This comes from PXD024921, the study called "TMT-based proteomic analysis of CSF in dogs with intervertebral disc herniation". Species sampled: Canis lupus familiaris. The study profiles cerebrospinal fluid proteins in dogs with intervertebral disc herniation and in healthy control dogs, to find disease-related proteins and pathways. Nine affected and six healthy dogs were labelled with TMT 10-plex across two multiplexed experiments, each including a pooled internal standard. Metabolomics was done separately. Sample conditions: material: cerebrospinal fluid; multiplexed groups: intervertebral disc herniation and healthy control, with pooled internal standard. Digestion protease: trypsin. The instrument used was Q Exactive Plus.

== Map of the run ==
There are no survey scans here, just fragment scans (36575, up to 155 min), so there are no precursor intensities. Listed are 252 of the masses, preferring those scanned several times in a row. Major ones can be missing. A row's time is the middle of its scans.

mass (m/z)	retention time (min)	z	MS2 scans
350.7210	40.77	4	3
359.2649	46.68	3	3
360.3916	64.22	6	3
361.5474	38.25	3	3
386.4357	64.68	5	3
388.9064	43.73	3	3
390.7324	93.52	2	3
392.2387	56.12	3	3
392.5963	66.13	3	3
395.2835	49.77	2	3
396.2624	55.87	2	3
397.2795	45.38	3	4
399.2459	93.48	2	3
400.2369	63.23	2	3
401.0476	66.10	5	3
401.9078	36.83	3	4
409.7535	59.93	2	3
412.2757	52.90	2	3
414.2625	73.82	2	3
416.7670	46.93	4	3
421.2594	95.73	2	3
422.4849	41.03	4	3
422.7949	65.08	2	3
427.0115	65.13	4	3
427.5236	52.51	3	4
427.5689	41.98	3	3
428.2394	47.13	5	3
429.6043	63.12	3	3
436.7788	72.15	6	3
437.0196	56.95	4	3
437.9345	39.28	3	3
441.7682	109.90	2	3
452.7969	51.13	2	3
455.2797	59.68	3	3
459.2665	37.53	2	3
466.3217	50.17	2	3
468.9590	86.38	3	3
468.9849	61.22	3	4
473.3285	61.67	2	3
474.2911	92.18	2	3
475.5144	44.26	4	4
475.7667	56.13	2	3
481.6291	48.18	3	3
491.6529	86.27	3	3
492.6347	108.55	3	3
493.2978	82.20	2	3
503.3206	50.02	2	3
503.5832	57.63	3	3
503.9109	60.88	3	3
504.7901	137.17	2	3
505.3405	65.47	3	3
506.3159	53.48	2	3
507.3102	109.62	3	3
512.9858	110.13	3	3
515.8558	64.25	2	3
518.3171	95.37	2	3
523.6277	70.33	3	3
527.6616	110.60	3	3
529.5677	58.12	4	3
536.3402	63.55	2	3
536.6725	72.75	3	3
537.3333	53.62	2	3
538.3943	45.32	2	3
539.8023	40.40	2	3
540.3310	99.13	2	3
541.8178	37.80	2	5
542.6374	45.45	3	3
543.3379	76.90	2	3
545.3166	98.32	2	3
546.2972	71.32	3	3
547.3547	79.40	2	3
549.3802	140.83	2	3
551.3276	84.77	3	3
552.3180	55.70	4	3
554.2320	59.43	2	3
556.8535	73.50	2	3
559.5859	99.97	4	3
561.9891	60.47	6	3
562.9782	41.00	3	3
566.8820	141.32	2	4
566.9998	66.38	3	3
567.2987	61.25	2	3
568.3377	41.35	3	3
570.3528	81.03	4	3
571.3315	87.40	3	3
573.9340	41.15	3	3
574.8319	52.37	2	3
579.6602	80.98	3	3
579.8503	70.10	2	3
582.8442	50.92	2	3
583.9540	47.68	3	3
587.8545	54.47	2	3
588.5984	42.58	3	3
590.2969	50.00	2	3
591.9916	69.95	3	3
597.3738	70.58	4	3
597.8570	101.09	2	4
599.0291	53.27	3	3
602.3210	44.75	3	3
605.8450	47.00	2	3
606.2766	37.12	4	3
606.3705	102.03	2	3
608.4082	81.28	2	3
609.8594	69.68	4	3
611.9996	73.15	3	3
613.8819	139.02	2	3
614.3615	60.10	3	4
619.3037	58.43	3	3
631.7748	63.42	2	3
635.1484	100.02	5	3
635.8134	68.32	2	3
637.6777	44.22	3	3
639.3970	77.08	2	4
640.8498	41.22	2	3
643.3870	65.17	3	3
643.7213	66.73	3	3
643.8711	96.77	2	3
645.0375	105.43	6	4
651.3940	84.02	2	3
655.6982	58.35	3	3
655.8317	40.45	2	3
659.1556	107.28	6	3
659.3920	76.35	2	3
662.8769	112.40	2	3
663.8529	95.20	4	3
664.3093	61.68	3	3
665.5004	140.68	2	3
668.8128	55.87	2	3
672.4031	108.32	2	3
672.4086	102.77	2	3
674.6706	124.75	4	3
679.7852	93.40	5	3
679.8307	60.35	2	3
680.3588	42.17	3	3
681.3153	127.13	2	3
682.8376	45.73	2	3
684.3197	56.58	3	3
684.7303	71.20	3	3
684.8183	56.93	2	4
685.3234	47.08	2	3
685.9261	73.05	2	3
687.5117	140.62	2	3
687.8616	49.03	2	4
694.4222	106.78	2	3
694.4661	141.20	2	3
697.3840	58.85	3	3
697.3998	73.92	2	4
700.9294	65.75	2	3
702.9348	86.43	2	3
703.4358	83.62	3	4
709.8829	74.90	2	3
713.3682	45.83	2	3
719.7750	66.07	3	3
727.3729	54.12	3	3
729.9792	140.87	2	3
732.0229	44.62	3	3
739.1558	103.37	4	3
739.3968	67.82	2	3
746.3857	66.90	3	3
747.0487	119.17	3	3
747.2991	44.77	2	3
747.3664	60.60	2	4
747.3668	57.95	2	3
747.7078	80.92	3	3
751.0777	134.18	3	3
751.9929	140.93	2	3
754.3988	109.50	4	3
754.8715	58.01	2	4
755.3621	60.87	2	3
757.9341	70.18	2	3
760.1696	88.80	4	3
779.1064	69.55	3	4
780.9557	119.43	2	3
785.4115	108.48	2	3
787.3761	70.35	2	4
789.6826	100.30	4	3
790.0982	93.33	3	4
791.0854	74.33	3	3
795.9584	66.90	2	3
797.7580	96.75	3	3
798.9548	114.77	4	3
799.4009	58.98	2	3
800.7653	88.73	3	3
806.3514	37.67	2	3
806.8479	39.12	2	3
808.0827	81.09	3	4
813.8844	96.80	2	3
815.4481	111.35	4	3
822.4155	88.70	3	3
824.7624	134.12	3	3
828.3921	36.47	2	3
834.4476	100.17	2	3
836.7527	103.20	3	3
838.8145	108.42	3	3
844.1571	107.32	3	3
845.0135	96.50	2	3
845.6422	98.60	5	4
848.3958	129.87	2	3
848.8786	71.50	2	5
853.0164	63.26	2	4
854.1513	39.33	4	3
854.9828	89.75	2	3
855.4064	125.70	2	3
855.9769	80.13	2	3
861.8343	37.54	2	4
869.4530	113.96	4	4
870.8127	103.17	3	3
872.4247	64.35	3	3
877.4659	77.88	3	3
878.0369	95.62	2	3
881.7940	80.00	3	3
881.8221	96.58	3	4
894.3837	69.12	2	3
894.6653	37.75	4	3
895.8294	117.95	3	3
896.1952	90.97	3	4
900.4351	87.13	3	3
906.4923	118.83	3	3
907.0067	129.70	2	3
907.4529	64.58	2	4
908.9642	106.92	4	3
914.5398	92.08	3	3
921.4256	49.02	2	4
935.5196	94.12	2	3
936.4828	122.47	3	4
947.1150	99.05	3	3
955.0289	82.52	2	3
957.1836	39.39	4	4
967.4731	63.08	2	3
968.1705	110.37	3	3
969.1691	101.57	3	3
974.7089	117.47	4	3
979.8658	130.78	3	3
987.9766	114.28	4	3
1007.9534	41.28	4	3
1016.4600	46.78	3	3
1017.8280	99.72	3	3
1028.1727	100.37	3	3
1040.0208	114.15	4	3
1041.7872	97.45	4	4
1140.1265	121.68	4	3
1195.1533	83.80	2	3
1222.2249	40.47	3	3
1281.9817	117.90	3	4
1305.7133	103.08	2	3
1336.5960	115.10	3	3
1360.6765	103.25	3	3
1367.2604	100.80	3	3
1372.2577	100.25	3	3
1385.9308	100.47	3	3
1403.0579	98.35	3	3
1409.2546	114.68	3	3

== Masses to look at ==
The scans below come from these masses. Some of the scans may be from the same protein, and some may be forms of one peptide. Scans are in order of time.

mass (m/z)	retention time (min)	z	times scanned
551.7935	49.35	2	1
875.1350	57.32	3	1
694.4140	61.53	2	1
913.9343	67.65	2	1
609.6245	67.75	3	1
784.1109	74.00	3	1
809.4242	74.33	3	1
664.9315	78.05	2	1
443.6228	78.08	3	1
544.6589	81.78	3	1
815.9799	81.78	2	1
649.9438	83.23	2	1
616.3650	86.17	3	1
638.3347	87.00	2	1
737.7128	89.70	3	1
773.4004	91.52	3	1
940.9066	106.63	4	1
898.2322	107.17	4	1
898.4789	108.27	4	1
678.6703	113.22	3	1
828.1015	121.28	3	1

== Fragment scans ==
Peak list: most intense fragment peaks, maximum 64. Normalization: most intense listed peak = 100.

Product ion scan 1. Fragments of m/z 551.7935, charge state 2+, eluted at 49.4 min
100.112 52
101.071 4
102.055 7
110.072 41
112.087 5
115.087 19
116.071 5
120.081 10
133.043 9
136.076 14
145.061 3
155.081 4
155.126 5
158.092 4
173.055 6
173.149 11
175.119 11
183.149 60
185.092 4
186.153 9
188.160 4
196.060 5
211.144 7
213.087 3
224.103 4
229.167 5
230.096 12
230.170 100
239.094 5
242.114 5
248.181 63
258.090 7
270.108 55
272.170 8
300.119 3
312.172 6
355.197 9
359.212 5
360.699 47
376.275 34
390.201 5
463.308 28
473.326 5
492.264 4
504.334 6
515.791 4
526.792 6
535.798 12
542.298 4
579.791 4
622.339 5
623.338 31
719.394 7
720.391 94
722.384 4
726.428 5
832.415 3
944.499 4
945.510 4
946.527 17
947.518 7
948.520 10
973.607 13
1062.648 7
Candidate peptides:
#1 GDPIPC[+57.0215]SK[+229.1629], probability 0.99
From: Complement C1s subcomponent (C1S, A0A8I3PUL5)
Ion assignments: 230.170 whole tag, 720.391 y4, 270.108 b3, 360.699 y4^2+, 376.275 y1, 623.338 y3, 463.308 y2, 133.043 imm. C(cam), 173.055 b2, 242.114 a3, 145.061 a2

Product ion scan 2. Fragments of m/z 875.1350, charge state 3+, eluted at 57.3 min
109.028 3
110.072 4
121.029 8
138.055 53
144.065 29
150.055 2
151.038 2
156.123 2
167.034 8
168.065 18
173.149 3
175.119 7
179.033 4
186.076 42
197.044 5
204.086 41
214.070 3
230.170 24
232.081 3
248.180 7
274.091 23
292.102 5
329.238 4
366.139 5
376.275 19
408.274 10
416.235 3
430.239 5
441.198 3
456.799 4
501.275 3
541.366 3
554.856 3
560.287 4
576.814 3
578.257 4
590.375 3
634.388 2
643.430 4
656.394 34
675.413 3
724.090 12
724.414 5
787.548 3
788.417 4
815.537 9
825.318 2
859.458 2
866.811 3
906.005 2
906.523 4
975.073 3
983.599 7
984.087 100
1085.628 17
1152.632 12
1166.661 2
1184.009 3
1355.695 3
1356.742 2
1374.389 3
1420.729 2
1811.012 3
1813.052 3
Candidate peptides:
#1 [+229.1629]-VK[+229.1629]EPPVASTVAPASR plus O-linked sugar of composition HexNAc1Hex1NeuAc1 (+656.228 Da), site not determined, probability 0.90
From: Serpin family A member 5 (A0A8C0N618)
Ion assignments: 984.087 Y0^2+, 138.055 HexNAc fragment oxonium, 186.076 HexNAc-H2O oxonium, 204.086 HexNAc oxonium, 656.394 Y0^3+, 144.065 HexNAc fragment oxonium, 230.170 whole tag, 274.091 NeuAc-H2O oxonium, 168.065 HexNAc-2H2O oxonium, 1085.628 Y1^2+, 724.090 Y1^3+, 1152.632 y12, 408.274 b3^2+, 815.537 b3, 175.119 y1, 430.239 y4, 366.139 HexHexNAc oxonium, 292.102 NeuAc oxonium, 456.799 b4^2+, 329.238 b1, 788.417 y8, 590.375 b7^2+, 787.548 a3, 554.856 b6^2+, 501.275 y5, 675.413 b9-18^2+, 576.814 y12^2+, 859.458 y9

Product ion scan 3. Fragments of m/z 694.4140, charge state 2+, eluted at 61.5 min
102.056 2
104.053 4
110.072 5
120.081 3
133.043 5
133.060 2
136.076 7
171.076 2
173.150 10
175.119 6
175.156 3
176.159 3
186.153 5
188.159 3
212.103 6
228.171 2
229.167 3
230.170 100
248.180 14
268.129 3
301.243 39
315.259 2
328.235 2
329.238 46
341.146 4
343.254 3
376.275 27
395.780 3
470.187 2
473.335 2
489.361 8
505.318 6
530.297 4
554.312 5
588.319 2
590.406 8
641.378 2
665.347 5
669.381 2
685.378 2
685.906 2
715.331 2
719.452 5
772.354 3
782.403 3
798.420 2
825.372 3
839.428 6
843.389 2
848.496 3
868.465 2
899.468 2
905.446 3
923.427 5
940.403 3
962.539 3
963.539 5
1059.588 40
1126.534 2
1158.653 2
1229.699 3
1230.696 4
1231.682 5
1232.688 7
Candidate peptides:
#1 [+229.1629]-VPNEETLK[+229.1629], probability 0.99
From: Complement C1s subcomponent (C1S, A0A8I3PUL5)
Ion assignments: 230.170 whole tag, 329.238 b1, 1059.588 y7, 301.243 a1, 376.275 y1, 590.406 y3, 489.361 y2, 719.452 y4, 341.146 int. PNE, 530.297 y7^2+, 962.539 y6, 848.496 y5, 102.056 imm. E, 470.187 int. PNEE, 685.906 prec-17^2+, 669.381 b4, 798.420 b5, 899.468 b6, 641.378 a4

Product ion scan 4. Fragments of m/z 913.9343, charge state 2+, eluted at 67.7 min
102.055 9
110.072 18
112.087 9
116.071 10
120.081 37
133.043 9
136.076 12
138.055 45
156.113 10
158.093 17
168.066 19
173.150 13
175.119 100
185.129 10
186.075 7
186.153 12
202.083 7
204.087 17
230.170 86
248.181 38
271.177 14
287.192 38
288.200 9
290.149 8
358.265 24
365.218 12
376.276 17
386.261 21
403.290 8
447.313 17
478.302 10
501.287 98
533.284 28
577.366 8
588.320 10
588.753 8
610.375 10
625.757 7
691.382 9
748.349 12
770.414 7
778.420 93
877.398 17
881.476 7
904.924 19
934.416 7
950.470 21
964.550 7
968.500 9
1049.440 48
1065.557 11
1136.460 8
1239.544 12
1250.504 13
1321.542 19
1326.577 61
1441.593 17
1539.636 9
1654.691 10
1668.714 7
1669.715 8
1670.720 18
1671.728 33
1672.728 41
Candidate peptides:
#1 [+229.1629]-GVDSC[+57.0215]EGDSGGAFALR, probability 0.99
From: Complement C1s subcomponent (C1S, A0A8I3PUL5)
Ion assignments: 175.119 y1, 501.287 b3, 778.420 y8, 230.170 whole tag, 1326.577 y13, 1049.440 b8, 287.192 b1, 120.081 imm. F, 358.265 a2, 386.261 b2, 950.470 y10, 1321.542 b12, 904.924 prec-18^2+, 877.398 b6, 1441.593 y14, 158.093 y1-17, 271.177 y2-17, 1250.504 b11, 1239.544 y12, 748.349 b5, 185.129 int. AL, 588.320 b4, 288.200 y2, 133.043 imm. C(cam), 1539.636 b14, 691.382 y7, 102.055 imm. E, 112.087 imm. R-17, 1136.460 b9, 290.149 int. AFA, 934.416 b7, 202.083 int. SGG

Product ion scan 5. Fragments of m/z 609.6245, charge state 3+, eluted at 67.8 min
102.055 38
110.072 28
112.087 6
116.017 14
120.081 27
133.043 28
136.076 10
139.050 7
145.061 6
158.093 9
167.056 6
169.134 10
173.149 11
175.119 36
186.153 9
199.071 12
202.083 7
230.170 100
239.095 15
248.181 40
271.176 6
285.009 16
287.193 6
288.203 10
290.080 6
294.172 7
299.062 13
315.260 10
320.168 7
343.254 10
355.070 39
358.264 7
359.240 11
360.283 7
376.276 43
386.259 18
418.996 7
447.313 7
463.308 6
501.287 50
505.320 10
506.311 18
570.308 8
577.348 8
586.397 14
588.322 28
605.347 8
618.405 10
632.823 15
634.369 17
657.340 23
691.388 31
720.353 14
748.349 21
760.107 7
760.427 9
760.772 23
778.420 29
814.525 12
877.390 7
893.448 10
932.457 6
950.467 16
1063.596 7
Same neutral mass as scan 4, in a different charge state and at about the same time. The peaks in common include scan 4's b4, b5, b6, y1, y2, y7, y8 and y10.
Candidate peptides:
#1 [+229.1629]-GVDSC[+57.0215]EGDSGGAFALR, probability 0.99
From: Complement C1s subcomponent (C1S, A0A8I3PUL5)
Ion assignments: 230.170 whole tag, 501.287 b3, 102.055 imm. E, 175.119 y1, 691.388 y7, 778.420 y8, 588.322 b4, 133.043 imm. C(cam), 120.081 imm. F, 748.349 b5, 386.259 b2, 506.311 y4, 634.369 y6, 950.467 y10, 720.353 a5, 359.240 y3, 893.448 y9, 288.203 y2, 158.093 y1-17, 570.308 b4-18, 577.348 y5, 877.390 b6, 202.083 int. SGG, 358.264 a2, 287.193 b1, 271.176 y2-17, 112.087 imm. R-17, 932.457 y10-18

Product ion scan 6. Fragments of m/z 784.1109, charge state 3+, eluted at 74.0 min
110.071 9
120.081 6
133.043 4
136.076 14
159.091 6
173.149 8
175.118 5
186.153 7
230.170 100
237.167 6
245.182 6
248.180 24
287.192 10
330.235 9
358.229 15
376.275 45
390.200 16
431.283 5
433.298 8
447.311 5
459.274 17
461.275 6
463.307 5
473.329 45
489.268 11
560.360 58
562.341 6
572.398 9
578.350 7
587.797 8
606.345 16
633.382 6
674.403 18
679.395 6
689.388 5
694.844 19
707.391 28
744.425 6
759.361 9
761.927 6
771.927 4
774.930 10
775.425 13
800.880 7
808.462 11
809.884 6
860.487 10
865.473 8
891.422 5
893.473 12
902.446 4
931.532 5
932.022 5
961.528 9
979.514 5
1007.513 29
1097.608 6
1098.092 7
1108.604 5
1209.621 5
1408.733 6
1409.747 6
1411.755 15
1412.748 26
Candidate peptides:
#1 [+229.1629]-C[+57.0215]VPVC[+57.0215]GVPSK[+229.1629]PFMGK[+229.1629], probability 0.90
From: Complement C1s subcomponent (C1S, A0A8I3PUL5)
Ion assignments: 230.170 whole tag, 376.275 y1, 390.200 b1, 808.462 y5, 489.268 b2, 433.298 y2, 461.275 a2, 120.081 imm. F, 931.532 y13^2+, 979.514 b14-17^2+, 133.043 imm. C(cam), 771.927 b10^2+, 902.446 b6
Another precursor seems to contribute: [+229.1629]-GATFTWNPSK[+229.1629]/2 at m/z 783.94, with 358.229 b2, 459.274 b3, 463.307 y2, 560.360 y3, 606.345 b4, 674.403 y4, 707.391 b5, 860.487 y5, 893.473 b6, 961.528 y6, 1007.513 b7, 1108.604 y7

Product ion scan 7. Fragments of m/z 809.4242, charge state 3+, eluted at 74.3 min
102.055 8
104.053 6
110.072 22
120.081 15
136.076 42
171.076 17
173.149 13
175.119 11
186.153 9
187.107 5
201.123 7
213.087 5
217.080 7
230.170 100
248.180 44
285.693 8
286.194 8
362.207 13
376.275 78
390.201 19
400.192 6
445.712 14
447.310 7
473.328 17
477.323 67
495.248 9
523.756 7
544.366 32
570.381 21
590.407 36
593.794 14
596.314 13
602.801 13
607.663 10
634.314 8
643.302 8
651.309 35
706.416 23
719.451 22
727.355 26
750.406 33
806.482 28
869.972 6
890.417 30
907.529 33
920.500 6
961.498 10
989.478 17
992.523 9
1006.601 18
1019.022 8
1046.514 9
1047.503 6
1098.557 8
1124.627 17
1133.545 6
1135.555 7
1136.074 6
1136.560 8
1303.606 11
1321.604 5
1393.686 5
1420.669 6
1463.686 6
Candidate peptides:
#1 NREPVMYVGSTSVVTSELTK[+229.1629], probability 0.90
From: Complement C1s subcomponent (C1S, A0A8I3PUL5)
Ion assignments: 230.170 whole tag, 376.275 y1, 477.323 y2, 136.076 imm. Y, 590.407 y3, 907.529 y6, 890.417 b7, 806.482 y5, 727.355 b6, 719.451 y4, 1006.601 y7, 989.478 b8, 445.712 b7^2+, 596.314 b5, 1303.606 b12-18, 961.498 a8, 495.248 b8^2+, 1046.514 b9, 102.055 imm. E, 201.123 int. VT, 523.756 b9^2+, 217.080 int. SE, 1133.545 b10, 400.192 b3, 104.053 imm. M, 1321.604 b12, 187.107 int. SV

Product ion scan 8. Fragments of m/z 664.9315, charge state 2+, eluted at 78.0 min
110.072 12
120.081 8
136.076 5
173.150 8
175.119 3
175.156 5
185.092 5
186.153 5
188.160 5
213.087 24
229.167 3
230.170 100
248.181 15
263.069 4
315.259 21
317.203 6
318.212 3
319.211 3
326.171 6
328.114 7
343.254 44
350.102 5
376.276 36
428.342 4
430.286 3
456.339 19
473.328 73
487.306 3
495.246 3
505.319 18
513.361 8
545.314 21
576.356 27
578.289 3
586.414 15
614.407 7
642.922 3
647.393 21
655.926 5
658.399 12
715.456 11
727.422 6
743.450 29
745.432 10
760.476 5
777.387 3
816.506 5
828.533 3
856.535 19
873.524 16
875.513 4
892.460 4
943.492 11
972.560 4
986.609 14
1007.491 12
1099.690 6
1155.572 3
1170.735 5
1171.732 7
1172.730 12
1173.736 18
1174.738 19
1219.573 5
Candidate peptides:
#1 [+229.1629]-LLGTELPK[+229.1629], probability 0.99
From: Complement C1s subcomponent (C1S, A0A8I3PUL5)
Ion assignments: 230.170 whole tag, 473.328 y2, 343.254 b1, 376.276 y1, 743.450 b5, 315.259 a1, 856.535 b6, 456.339 b2, 873.524 y6, 586.414 y3, 986.609 y7, 715.456 y4, 513.361 b3, 614.407 b4, 816.506 y5, 655.926 prec-18^2+, 428.342 a2

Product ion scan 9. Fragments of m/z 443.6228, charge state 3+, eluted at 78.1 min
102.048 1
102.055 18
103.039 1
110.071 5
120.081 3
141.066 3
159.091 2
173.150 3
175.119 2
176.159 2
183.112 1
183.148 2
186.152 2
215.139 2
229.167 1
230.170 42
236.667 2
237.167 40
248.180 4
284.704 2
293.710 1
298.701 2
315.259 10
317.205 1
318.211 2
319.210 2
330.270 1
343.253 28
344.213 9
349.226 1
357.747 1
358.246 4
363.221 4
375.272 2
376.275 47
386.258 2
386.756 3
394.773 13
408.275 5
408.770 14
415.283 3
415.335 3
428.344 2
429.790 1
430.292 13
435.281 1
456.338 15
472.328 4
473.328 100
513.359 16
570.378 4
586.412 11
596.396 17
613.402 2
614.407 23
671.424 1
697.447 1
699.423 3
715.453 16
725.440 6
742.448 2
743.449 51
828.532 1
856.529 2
Same neutral mass as scan 8, at another charge and at about the same time. The peaks in common include scan 8's b3, b4, b5, b6, y1, y2, y3 and y4.
Candidate peptides:
#1 [+229.1629]-LLGTELPK[+229.1629], probability 0.99
From: Complement C1s subcomponent (C1S, A0A8I3PUL5)
Ion assignments: 473.328 y2, 743.449 b5, 376.275 y1, 230.170 whole tag, 237.167 y2^2+, 343.253 b1, 614.407 b4, 102.055 imm. E, 596.396 b4-18, 715.453 y4, 513.359 b3, 456.338 b2, 586.412 y3, 315.259 a1, 725.440 b5-18, 428.344 a2, 856.529 b6, 828.532 a6, 697.447 y4-18, 293.710 y3^2+, 349.226 y4-18^2+

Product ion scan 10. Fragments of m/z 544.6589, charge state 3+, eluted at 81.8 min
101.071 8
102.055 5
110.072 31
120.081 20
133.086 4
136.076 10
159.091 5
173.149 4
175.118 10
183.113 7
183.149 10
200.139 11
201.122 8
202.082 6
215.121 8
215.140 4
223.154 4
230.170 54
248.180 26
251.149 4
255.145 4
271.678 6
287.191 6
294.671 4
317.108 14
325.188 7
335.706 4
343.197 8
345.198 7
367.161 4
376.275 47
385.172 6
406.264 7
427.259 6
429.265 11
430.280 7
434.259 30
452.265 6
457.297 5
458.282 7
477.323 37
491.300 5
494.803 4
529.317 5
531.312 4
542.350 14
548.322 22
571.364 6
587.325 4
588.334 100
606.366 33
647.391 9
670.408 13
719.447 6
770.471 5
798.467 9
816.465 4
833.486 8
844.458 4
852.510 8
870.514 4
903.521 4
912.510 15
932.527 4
Candidate peptides:
#1 [+229.1629]-GFPGPLNIETK[+229.1629] at M+1, probability 0.99
From: Complement C1s subcomponent (C1S, A0A8I3PUL5)
Ion assignments: 588.334 b4, 230.170 whole tag, 376.275 y1, 477.323 y2, 606.366 y3, 434.259 b2, 120.081 imm. F, 912.510 b7, 798.467 b6, 833.486 y5, 406.264 a2, 325.188 int. PLN, 287.191 b1, 719.447 y4, 770.471 a6, 102.055 imm. E, 816.465 y5-17, 531.312 b3

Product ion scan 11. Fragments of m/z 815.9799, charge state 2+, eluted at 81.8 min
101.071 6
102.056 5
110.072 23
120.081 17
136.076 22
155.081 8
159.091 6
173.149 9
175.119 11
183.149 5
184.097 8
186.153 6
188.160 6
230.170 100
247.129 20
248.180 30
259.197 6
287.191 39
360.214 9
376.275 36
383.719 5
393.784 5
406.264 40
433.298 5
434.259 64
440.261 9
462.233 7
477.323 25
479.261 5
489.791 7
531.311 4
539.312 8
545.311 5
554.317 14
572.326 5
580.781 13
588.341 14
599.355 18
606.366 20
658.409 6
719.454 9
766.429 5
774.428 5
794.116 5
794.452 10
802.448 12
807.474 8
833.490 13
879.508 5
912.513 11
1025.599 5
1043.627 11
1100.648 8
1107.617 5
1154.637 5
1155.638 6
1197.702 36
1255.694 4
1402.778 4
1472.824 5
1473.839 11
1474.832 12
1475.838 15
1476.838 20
Candidate peptides:
#1 [+229.1629]-GFPGPLNIETK[+229.1629], probability 0.99
From: Complement C1s subcomponent (C1S, A0A8I3PUL5)
Ion assignments: 230.170 whole tag, 434.259 b2, 406.264 a2, 287.191 b1, 376.275 y1, 1197.702 y9, 477.323 y2, 606.366 y3, 599.355 y9^2+, 120.081 imm. F, 833.490 y5, 912.513 b7, 1043.627 y7, 719.454 y4, 155.081 int. PG, 1100.648 y8, 807.474 prec-17^2+, 259.197 a1, 1155.638 b9 isotope, 1025.599 b8, 1154.637 b9, 479.261 int. PGPLN, 102.056 imm. E, 531.311 b3, 1255.694 b10

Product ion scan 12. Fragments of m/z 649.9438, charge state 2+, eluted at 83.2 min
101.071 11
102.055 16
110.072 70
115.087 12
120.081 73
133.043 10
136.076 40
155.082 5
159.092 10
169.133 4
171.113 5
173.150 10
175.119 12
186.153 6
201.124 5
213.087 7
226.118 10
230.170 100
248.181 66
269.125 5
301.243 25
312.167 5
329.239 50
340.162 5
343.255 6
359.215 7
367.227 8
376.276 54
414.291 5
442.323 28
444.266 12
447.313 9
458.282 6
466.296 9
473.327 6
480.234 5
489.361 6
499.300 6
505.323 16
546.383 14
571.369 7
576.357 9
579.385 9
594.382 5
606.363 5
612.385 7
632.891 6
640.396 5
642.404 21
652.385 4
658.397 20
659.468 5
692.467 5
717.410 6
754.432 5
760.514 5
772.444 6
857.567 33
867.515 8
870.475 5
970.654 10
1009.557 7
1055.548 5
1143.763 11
Candidate peptides:
#1 [+229.1629]-VLPTLGIK[+229.1629], probability 0.99
From: Serpin family A member 5 (A0A8C0N618)
Ion assignments: 230.170 whole tag, 376.276 y1, 329.239 b1, 857.567 y6, 442.323 b2, 301.243 a1, 546.383 y3, 970.654 y7, 489.361 y2, 659.468 y4, 760.514 y5

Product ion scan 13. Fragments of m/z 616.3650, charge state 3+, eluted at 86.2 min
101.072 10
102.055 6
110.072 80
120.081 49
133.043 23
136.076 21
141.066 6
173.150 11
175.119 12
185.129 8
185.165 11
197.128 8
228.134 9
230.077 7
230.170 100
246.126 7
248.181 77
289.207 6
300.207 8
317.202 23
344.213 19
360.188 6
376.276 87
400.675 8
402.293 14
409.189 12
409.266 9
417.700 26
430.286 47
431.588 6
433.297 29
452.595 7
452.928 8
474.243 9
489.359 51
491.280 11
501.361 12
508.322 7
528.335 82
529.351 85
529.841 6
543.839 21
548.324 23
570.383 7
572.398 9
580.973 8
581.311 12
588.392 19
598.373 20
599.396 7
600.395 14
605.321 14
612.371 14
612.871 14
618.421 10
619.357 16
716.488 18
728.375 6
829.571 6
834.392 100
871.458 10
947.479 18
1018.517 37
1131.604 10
Candidate peptides:
#1 [+229.1629]-NFNNDIALVQLK[+229.1629], probability 0.99
From: Complement C1s subcomponent (C1S, A0A8I3PUL5)
Ion assignments: 230.170 whole tag, 834.392 b5, 376.276 y1, 489.359 y2, 120.081 imm. F, 1018.517 b7, 344.213 b1, 716.488 y4, 947.479 b6, 605.321 b3, 600.395 y3-17, 491.280 b2, 101.072 imm. Q, 1131.604 b8, 829.571 y5

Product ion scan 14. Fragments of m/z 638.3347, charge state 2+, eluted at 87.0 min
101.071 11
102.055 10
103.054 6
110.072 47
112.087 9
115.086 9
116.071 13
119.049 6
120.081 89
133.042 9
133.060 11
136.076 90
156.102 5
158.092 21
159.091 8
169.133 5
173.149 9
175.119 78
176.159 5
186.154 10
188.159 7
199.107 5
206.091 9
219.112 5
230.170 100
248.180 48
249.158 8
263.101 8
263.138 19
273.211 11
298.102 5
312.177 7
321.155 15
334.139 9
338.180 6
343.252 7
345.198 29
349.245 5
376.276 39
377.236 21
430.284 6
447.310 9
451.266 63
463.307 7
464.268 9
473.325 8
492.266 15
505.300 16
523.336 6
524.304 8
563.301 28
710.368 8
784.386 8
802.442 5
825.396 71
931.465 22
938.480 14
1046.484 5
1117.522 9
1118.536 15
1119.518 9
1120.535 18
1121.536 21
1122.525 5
Candidate peptides:
#1 [+229.1629]-DFAFDLYR, probability 0.99
From: Serpin family A member 5 (A0A8C0N618)
Ion assignments: 230.170 whole tag, 136.076 imm. Y, 120.081 imm. F, 175.119 y1, 825.396 b5, 451.266 y3, 345.198 b1, 563.301 b3, 931.465 y7, 158.092 y1-17, 492.266 b2, 321.155 y2-17, 938.480 b6, 112.087 imm. R-17, 464.268 a2, 334.139 int. AFD, 263.101 int. FD, 710.368 b4, 338.180 y2, 219.112 int. FA

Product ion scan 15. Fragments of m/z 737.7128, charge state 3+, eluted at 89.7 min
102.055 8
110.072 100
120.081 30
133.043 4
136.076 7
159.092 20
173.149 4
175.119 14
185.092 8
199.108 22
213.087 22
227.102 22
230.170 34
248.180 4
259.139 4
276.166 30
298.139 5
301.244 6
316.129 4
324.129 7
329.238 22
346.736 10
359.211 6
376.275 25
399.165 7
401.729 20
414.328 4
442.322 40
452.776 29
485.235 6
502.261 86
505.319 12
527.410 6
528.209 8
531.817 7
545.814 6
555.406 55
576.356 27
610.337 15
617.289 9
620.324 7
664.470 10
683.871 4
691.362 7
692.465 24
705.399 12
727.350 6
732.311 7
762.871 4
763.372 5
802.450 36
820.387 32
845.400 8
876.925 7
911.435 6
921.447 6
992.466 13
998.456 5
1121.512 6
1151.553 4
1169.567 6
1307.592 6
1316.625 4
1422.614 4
Candidate peptides:
#1 [+229.1629]-VIIHPDWEFLDDPETR, probability 0.99
From: Complement C1s subcomponent (C1S, A0A8I3PUL5)
Ion assignments: 110.072 imm. H, 502.261 y4, 555.406 b3, 442.322 b2, 230.170 whole tag, 120.081 imm. F, 276.166 y2, 452.776 b6^2+, 692.465 b4, 213.087 int. PD, 329.238 b1, 199.108 int. PE-28, 227.102 int. PE, 159.092 imm. W, 610.337 b8^2+, 175.119 y1, 992.466 y8, 346.736 b4^2+, 664.470 a4, 617.289 y5, 185.092 int. PD-28, 845.400 y7, 528.209 int. PDWE, 102.055 imm. E, 399.165 int. PDW, 732.311 y6, 485.235 y4-17, 301.244 a1, 1307.592 y10, 545.814 b7^2+, 527.410 a3, 1121.512 y9, 683.871 b9^2+, 414.328 a2, 259.139 y2-17, 316.129 int. WE, 1422.614 y11

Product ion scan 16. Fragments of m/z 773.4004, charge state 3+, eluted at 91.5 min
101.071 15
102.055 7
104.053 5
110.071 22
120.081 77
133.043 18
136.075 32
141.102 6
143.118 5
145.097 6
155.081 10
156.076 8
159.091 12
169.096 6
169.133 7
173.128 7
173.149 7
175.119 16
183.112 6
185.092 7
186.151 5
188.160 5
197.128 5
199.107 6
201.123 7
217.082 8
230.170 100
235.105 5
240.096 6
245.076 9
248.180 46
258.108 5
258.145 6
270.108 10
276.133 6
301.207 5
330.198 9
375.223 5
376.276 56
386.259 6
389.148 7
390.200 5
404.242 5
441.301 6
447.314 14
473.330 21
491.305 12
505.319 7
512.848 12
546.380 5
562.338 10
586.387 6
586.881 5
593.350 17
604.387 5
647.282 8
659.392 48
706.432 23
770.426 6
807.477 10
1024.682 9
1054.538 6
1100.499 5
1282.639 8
Candidate peptides: no reliable match

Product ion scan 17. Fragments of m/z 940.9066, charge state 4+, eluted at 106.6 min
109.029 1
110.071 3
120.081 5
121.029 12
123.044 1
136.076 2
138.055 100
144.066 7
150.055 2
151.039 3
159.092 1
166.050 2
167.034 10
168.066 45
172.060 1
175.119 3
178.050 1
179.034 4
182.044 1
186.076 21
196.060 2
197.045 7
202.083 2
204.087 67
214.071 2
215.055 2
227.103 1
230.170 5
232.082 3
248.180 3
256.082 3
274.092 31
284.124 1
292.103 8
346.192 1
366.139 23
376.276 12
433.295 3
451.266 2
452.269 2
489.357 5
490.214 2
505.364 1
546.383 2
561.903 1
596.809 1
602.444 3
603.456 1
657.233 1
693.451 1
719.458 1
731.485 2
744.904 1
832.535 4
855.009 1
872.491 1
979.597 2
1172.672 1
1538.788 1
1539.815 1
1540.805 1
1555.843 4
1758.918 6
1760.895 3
Candidate peptides: unknown

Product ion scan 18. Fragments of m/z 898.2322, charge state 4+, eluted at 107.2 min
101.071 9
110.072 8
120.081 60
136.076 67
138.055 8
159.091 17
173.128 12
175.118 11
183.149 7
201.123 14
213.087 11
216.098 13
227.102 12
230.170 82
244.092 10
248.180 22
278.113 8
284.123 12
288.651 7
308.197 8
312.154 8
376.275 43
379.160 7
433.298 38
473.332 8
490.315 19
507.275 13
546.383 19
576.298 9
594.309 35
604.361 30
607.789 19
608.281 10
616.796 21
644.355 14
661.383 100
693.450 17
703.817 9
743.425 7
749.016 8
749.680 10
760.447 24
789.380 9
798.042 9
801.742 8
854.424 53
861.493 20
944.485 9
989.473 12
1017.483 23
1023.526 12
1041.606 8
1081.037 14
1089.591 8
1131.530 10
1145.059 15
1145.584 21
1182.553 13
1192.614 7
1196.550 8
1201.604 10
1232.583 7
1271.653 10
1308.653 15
Candidate peptides:
#1 [+229.1629]-NYSPYYNTIDDLK[+229.1629]DQIVDLTVGNNK[+229.1629], probability 0.99
From: Keratin, type I cytoskeletal 9 (KRT9, P35527, Homo sapiens) (or a close relative), a common contaminant
Ion assignments: 661.383 y4, 230.170 whole tag, 136.076 imm. Y, 854.424 b5, 376.275 y1, 594.309 b3, 604.361 y3, 760.447 y5, 1017.483 b6, 861.493 y6, 490.315 y2, 1308.653 b18^2+, 1145.059 b15^2+, 1081.037 b14^2+, 201.123 int. TV, 644.355 y4-17, 216.098 int. NT, 507.275 b2, 1023.526 b13^2+, 173.128 int. TV-28, 244.092 int. DQ, 1131.530 b7, 1201.604 b16^2+, 101.071 imm. Q, 576.298 b3-18, 278.113 int. YN, 1089.591 y8, 743.425 y5-17, 379.160 int. YNT, 1232.583 b8, 1192.614 b16-18^2+

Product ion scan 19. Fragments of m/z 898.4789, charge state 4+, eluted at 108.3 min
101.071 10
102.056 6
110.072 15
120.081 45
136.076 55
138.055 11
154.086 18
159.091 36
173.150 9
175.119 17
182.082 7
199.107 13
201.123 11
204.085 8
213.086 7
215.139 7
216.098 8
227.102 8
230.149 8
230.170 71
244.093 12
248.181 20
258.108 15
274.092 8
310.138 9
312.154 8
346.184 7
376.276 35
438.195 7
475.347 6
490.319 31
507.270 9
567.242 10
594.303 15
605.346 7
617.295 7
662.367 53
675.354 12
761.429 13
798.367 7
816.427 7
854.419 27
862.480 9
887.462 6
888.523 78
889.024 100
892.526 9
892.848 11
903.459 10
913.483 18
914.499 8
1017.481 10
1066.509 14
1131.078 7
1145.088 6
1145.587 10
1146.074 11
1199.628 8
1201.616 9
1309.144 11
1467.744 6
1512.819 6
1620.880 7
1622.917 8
Relative to scan 18, this peptide measures about 0.99 Da heavier. Recurring here: that scan's b2, b3, b5, b6, b16^2+, y1 and y2. Moved by the same mass: scan 18's y3 to 605.346, y4 to 662.367, y5 to 761.429, y6 to 862.480.
Candidate peptides:
#1 [+229.1629]-NYSPYYNTIDDLK[+229.1629]DQIVDLTVGN[+0.9840]NK[+229.1629], probability 0.95
From: Keratin, type I cytoskeletal 9 (KRT9, P35527, Homo sapiens) (or a close relative), a common contaminant
Ion assignments: 230.170 whole tag, 136.076 imm. Y, 662.367 y4, 376.276 y1, 490.319 y2, 854.419 b5, 594.303 b3, 761.429 y5, 1145.587 b15^2+ isotope, 101.071 imm. Q, 1017.481 b6, 1201.616 b16^2+, 862.480 y6, 507.270 b2, 605.346 y3, 1145.088 b15^2+

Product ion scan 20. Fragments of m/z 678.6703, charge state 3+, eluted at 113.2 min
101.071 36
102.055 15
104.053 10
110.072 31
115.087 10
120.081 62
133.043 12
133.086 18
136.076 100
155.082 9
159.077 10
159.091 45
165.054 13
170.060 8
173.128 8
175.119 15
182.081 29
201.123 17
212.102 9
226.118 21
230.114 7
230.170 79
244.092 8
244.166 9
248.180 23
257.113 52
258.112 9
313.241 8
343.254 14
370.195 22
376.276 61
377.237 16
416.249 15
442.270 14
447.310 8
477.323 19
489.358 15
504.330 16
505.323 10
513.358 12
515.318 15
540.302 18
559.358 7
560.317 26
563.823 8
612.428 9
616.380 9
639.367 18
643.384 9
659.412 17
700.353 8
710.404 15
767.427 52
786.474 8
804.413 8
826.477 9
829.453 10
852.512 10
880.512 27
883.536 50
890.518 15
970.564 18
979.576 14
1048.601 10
Candidate peptides:
#1 [+229.1629]-FYVAGLVSWGPQC[+57.0215]GTY, probability 0.99
From: Complement C1s subcomponent (C1S, A0A8I3PUL5)
Ion assignments: 136.076 imm. Y, 230.170 whole tag, 120.081 imm. F, 767.427 b5, 159.091 imm. W, 101.071 imm. Q, 182.081 y1, 880.512 b6, 540.302 b2, 639.367 b3, 377.237 b1, 710.404 b4, 979.576 b7, 133.043 imm. C(cam), 852.512 a6, 1048.601 b8-18

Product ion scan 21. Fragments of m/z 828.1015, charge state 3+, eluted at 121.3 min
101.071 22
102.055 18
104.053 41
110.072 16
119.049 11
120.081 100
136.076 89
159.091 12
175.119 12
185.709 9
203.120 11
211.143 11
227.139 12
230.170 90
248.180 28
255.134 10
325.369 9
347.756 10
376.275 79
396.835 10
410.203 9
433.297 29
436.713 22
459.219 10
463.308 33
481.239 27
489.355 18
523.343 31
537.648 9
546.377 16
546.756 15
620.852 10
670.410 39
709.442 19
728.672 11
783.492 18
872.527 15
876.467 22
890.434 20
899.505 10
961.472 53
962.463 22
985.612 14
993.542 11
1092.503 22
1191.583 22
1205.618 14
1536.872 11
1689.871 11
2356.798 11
Candidate peptides:
#1 [+229.1629]-DLDSTEAMVMVNYIFFK[+229.1629] at M+1, probability 0.98
From: Serpin family A member 5 (A0A8C0N618)
Ion assignments: 120.081 imm. F, 230.170 whole tag, 136.076 imm. Y, 376.275 y1, 961.472 b7, 104.053 imm. M, 670.410 y3, 523.343 y2, 1191.583 b9, 1092.503 b8, 890.434 b6, 783.492 y4, 102.055 imm. E

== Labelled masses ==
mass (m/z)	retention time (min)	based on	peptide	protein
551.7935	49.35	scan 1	GDPIPC[+57.0215]SK[+229.1629]	C1S
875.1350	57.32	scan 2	[+229.1629]-VK[+229.1629]EPPVASTVAPASR + O-linked sugar of composition HexNAc1Hex1NeuAc1 (+656.228 Da) (site open)	Serpin family A member 5 (A0A8C0N618)
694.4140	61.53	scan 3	[+229.1629]-VPNEETLK[+229.1629]	C1S
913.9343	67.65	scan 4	[+229.1629]-GVDSC[+57.0215]EGDSGGAFALR	C1S
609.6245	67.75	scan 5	[+229.1629]-GVDSC[+57.0215]EGDSGGAFALR	C1S
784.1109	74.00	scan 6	[+229.1629]-C[+57.0215]VPVC[+57.0215]GVPSK[+229.1629]PFMGK[+229.1629]	C1S
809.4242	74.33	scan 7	NREPVMYVGSTSVVTSELTK[+229.1629]	C1S
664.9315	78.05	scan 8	[+229.1629]-LLGTELPK[+229.1629]	C1S
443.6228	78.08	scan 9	[+229.1629]-LLGTELPK[+229.1629]	C1S
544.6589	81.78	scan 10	[+229.1629]-GFPGPLNIETK[+229.1629] at M+1	C1S
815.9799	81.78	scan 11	[+229.1629]-GFPGPLNIETK[+229.1629]	C1S
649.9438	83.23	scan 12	[+229.1629]-VLPTLGIK[+229.1629]	Serpin family A member 5 (A0A8C0N618)
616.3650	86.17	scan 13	[+229.1629]-NFNNDIALVQLK[+229.1629]	C1S
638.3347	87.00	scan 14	[+229.1629]-DFAFDLYR	Serpin family A member 5 (A0A8C0N618)
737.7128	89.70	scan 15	[+229.1629]-VIIHPDWEFLDDPETR	C1S
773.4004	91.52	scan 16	unassigned	-
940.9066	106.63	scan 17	unassigned	-
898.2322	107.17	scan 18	[+229.1629]-NYSPYYNTIDDLK[+229.1629]DQIVDLTVGNNK[+229.1629]	KRT9 of Homo sapiens (or a close relative), a contaminant
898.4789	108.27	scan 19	[+229.1629]-NYSPYYNTIDDLK[+229.1629]DQIVDLTVGN[+0.9840]NK[+229.1629]	KRT9 of Homo sapiens (or a close relative), a contaminant
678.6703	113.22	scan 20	[+229.1629]-FYVAGLVSWGPQC[+57.0215]GTY	C1S
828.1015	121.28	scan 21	[+229.1629]-DLDSTEAMVMVNYIFFK[+229.1629] at M+1	Serpin family A member 5 (A0A8C0N618)

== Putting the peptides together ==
- Scans 1, 3, 4, 5, 6, 7, 8, 9, 10, 11, 13, 15 and 20: 10 peptides of Complement C1s subcomponent (C1S, A0A8I3PUL5). These scans cover residues 261-271, 296-303, 420-442, 487-506, 515-530, 532-543 and 631-670 of its 696 residues.
- Scans 2, 12, 14 and 21: 4 peptides of Serpin family A member 5 (A0A8C0N618). These scans cover residues 133-155, 291-307 and 418-425 of its 509 residues.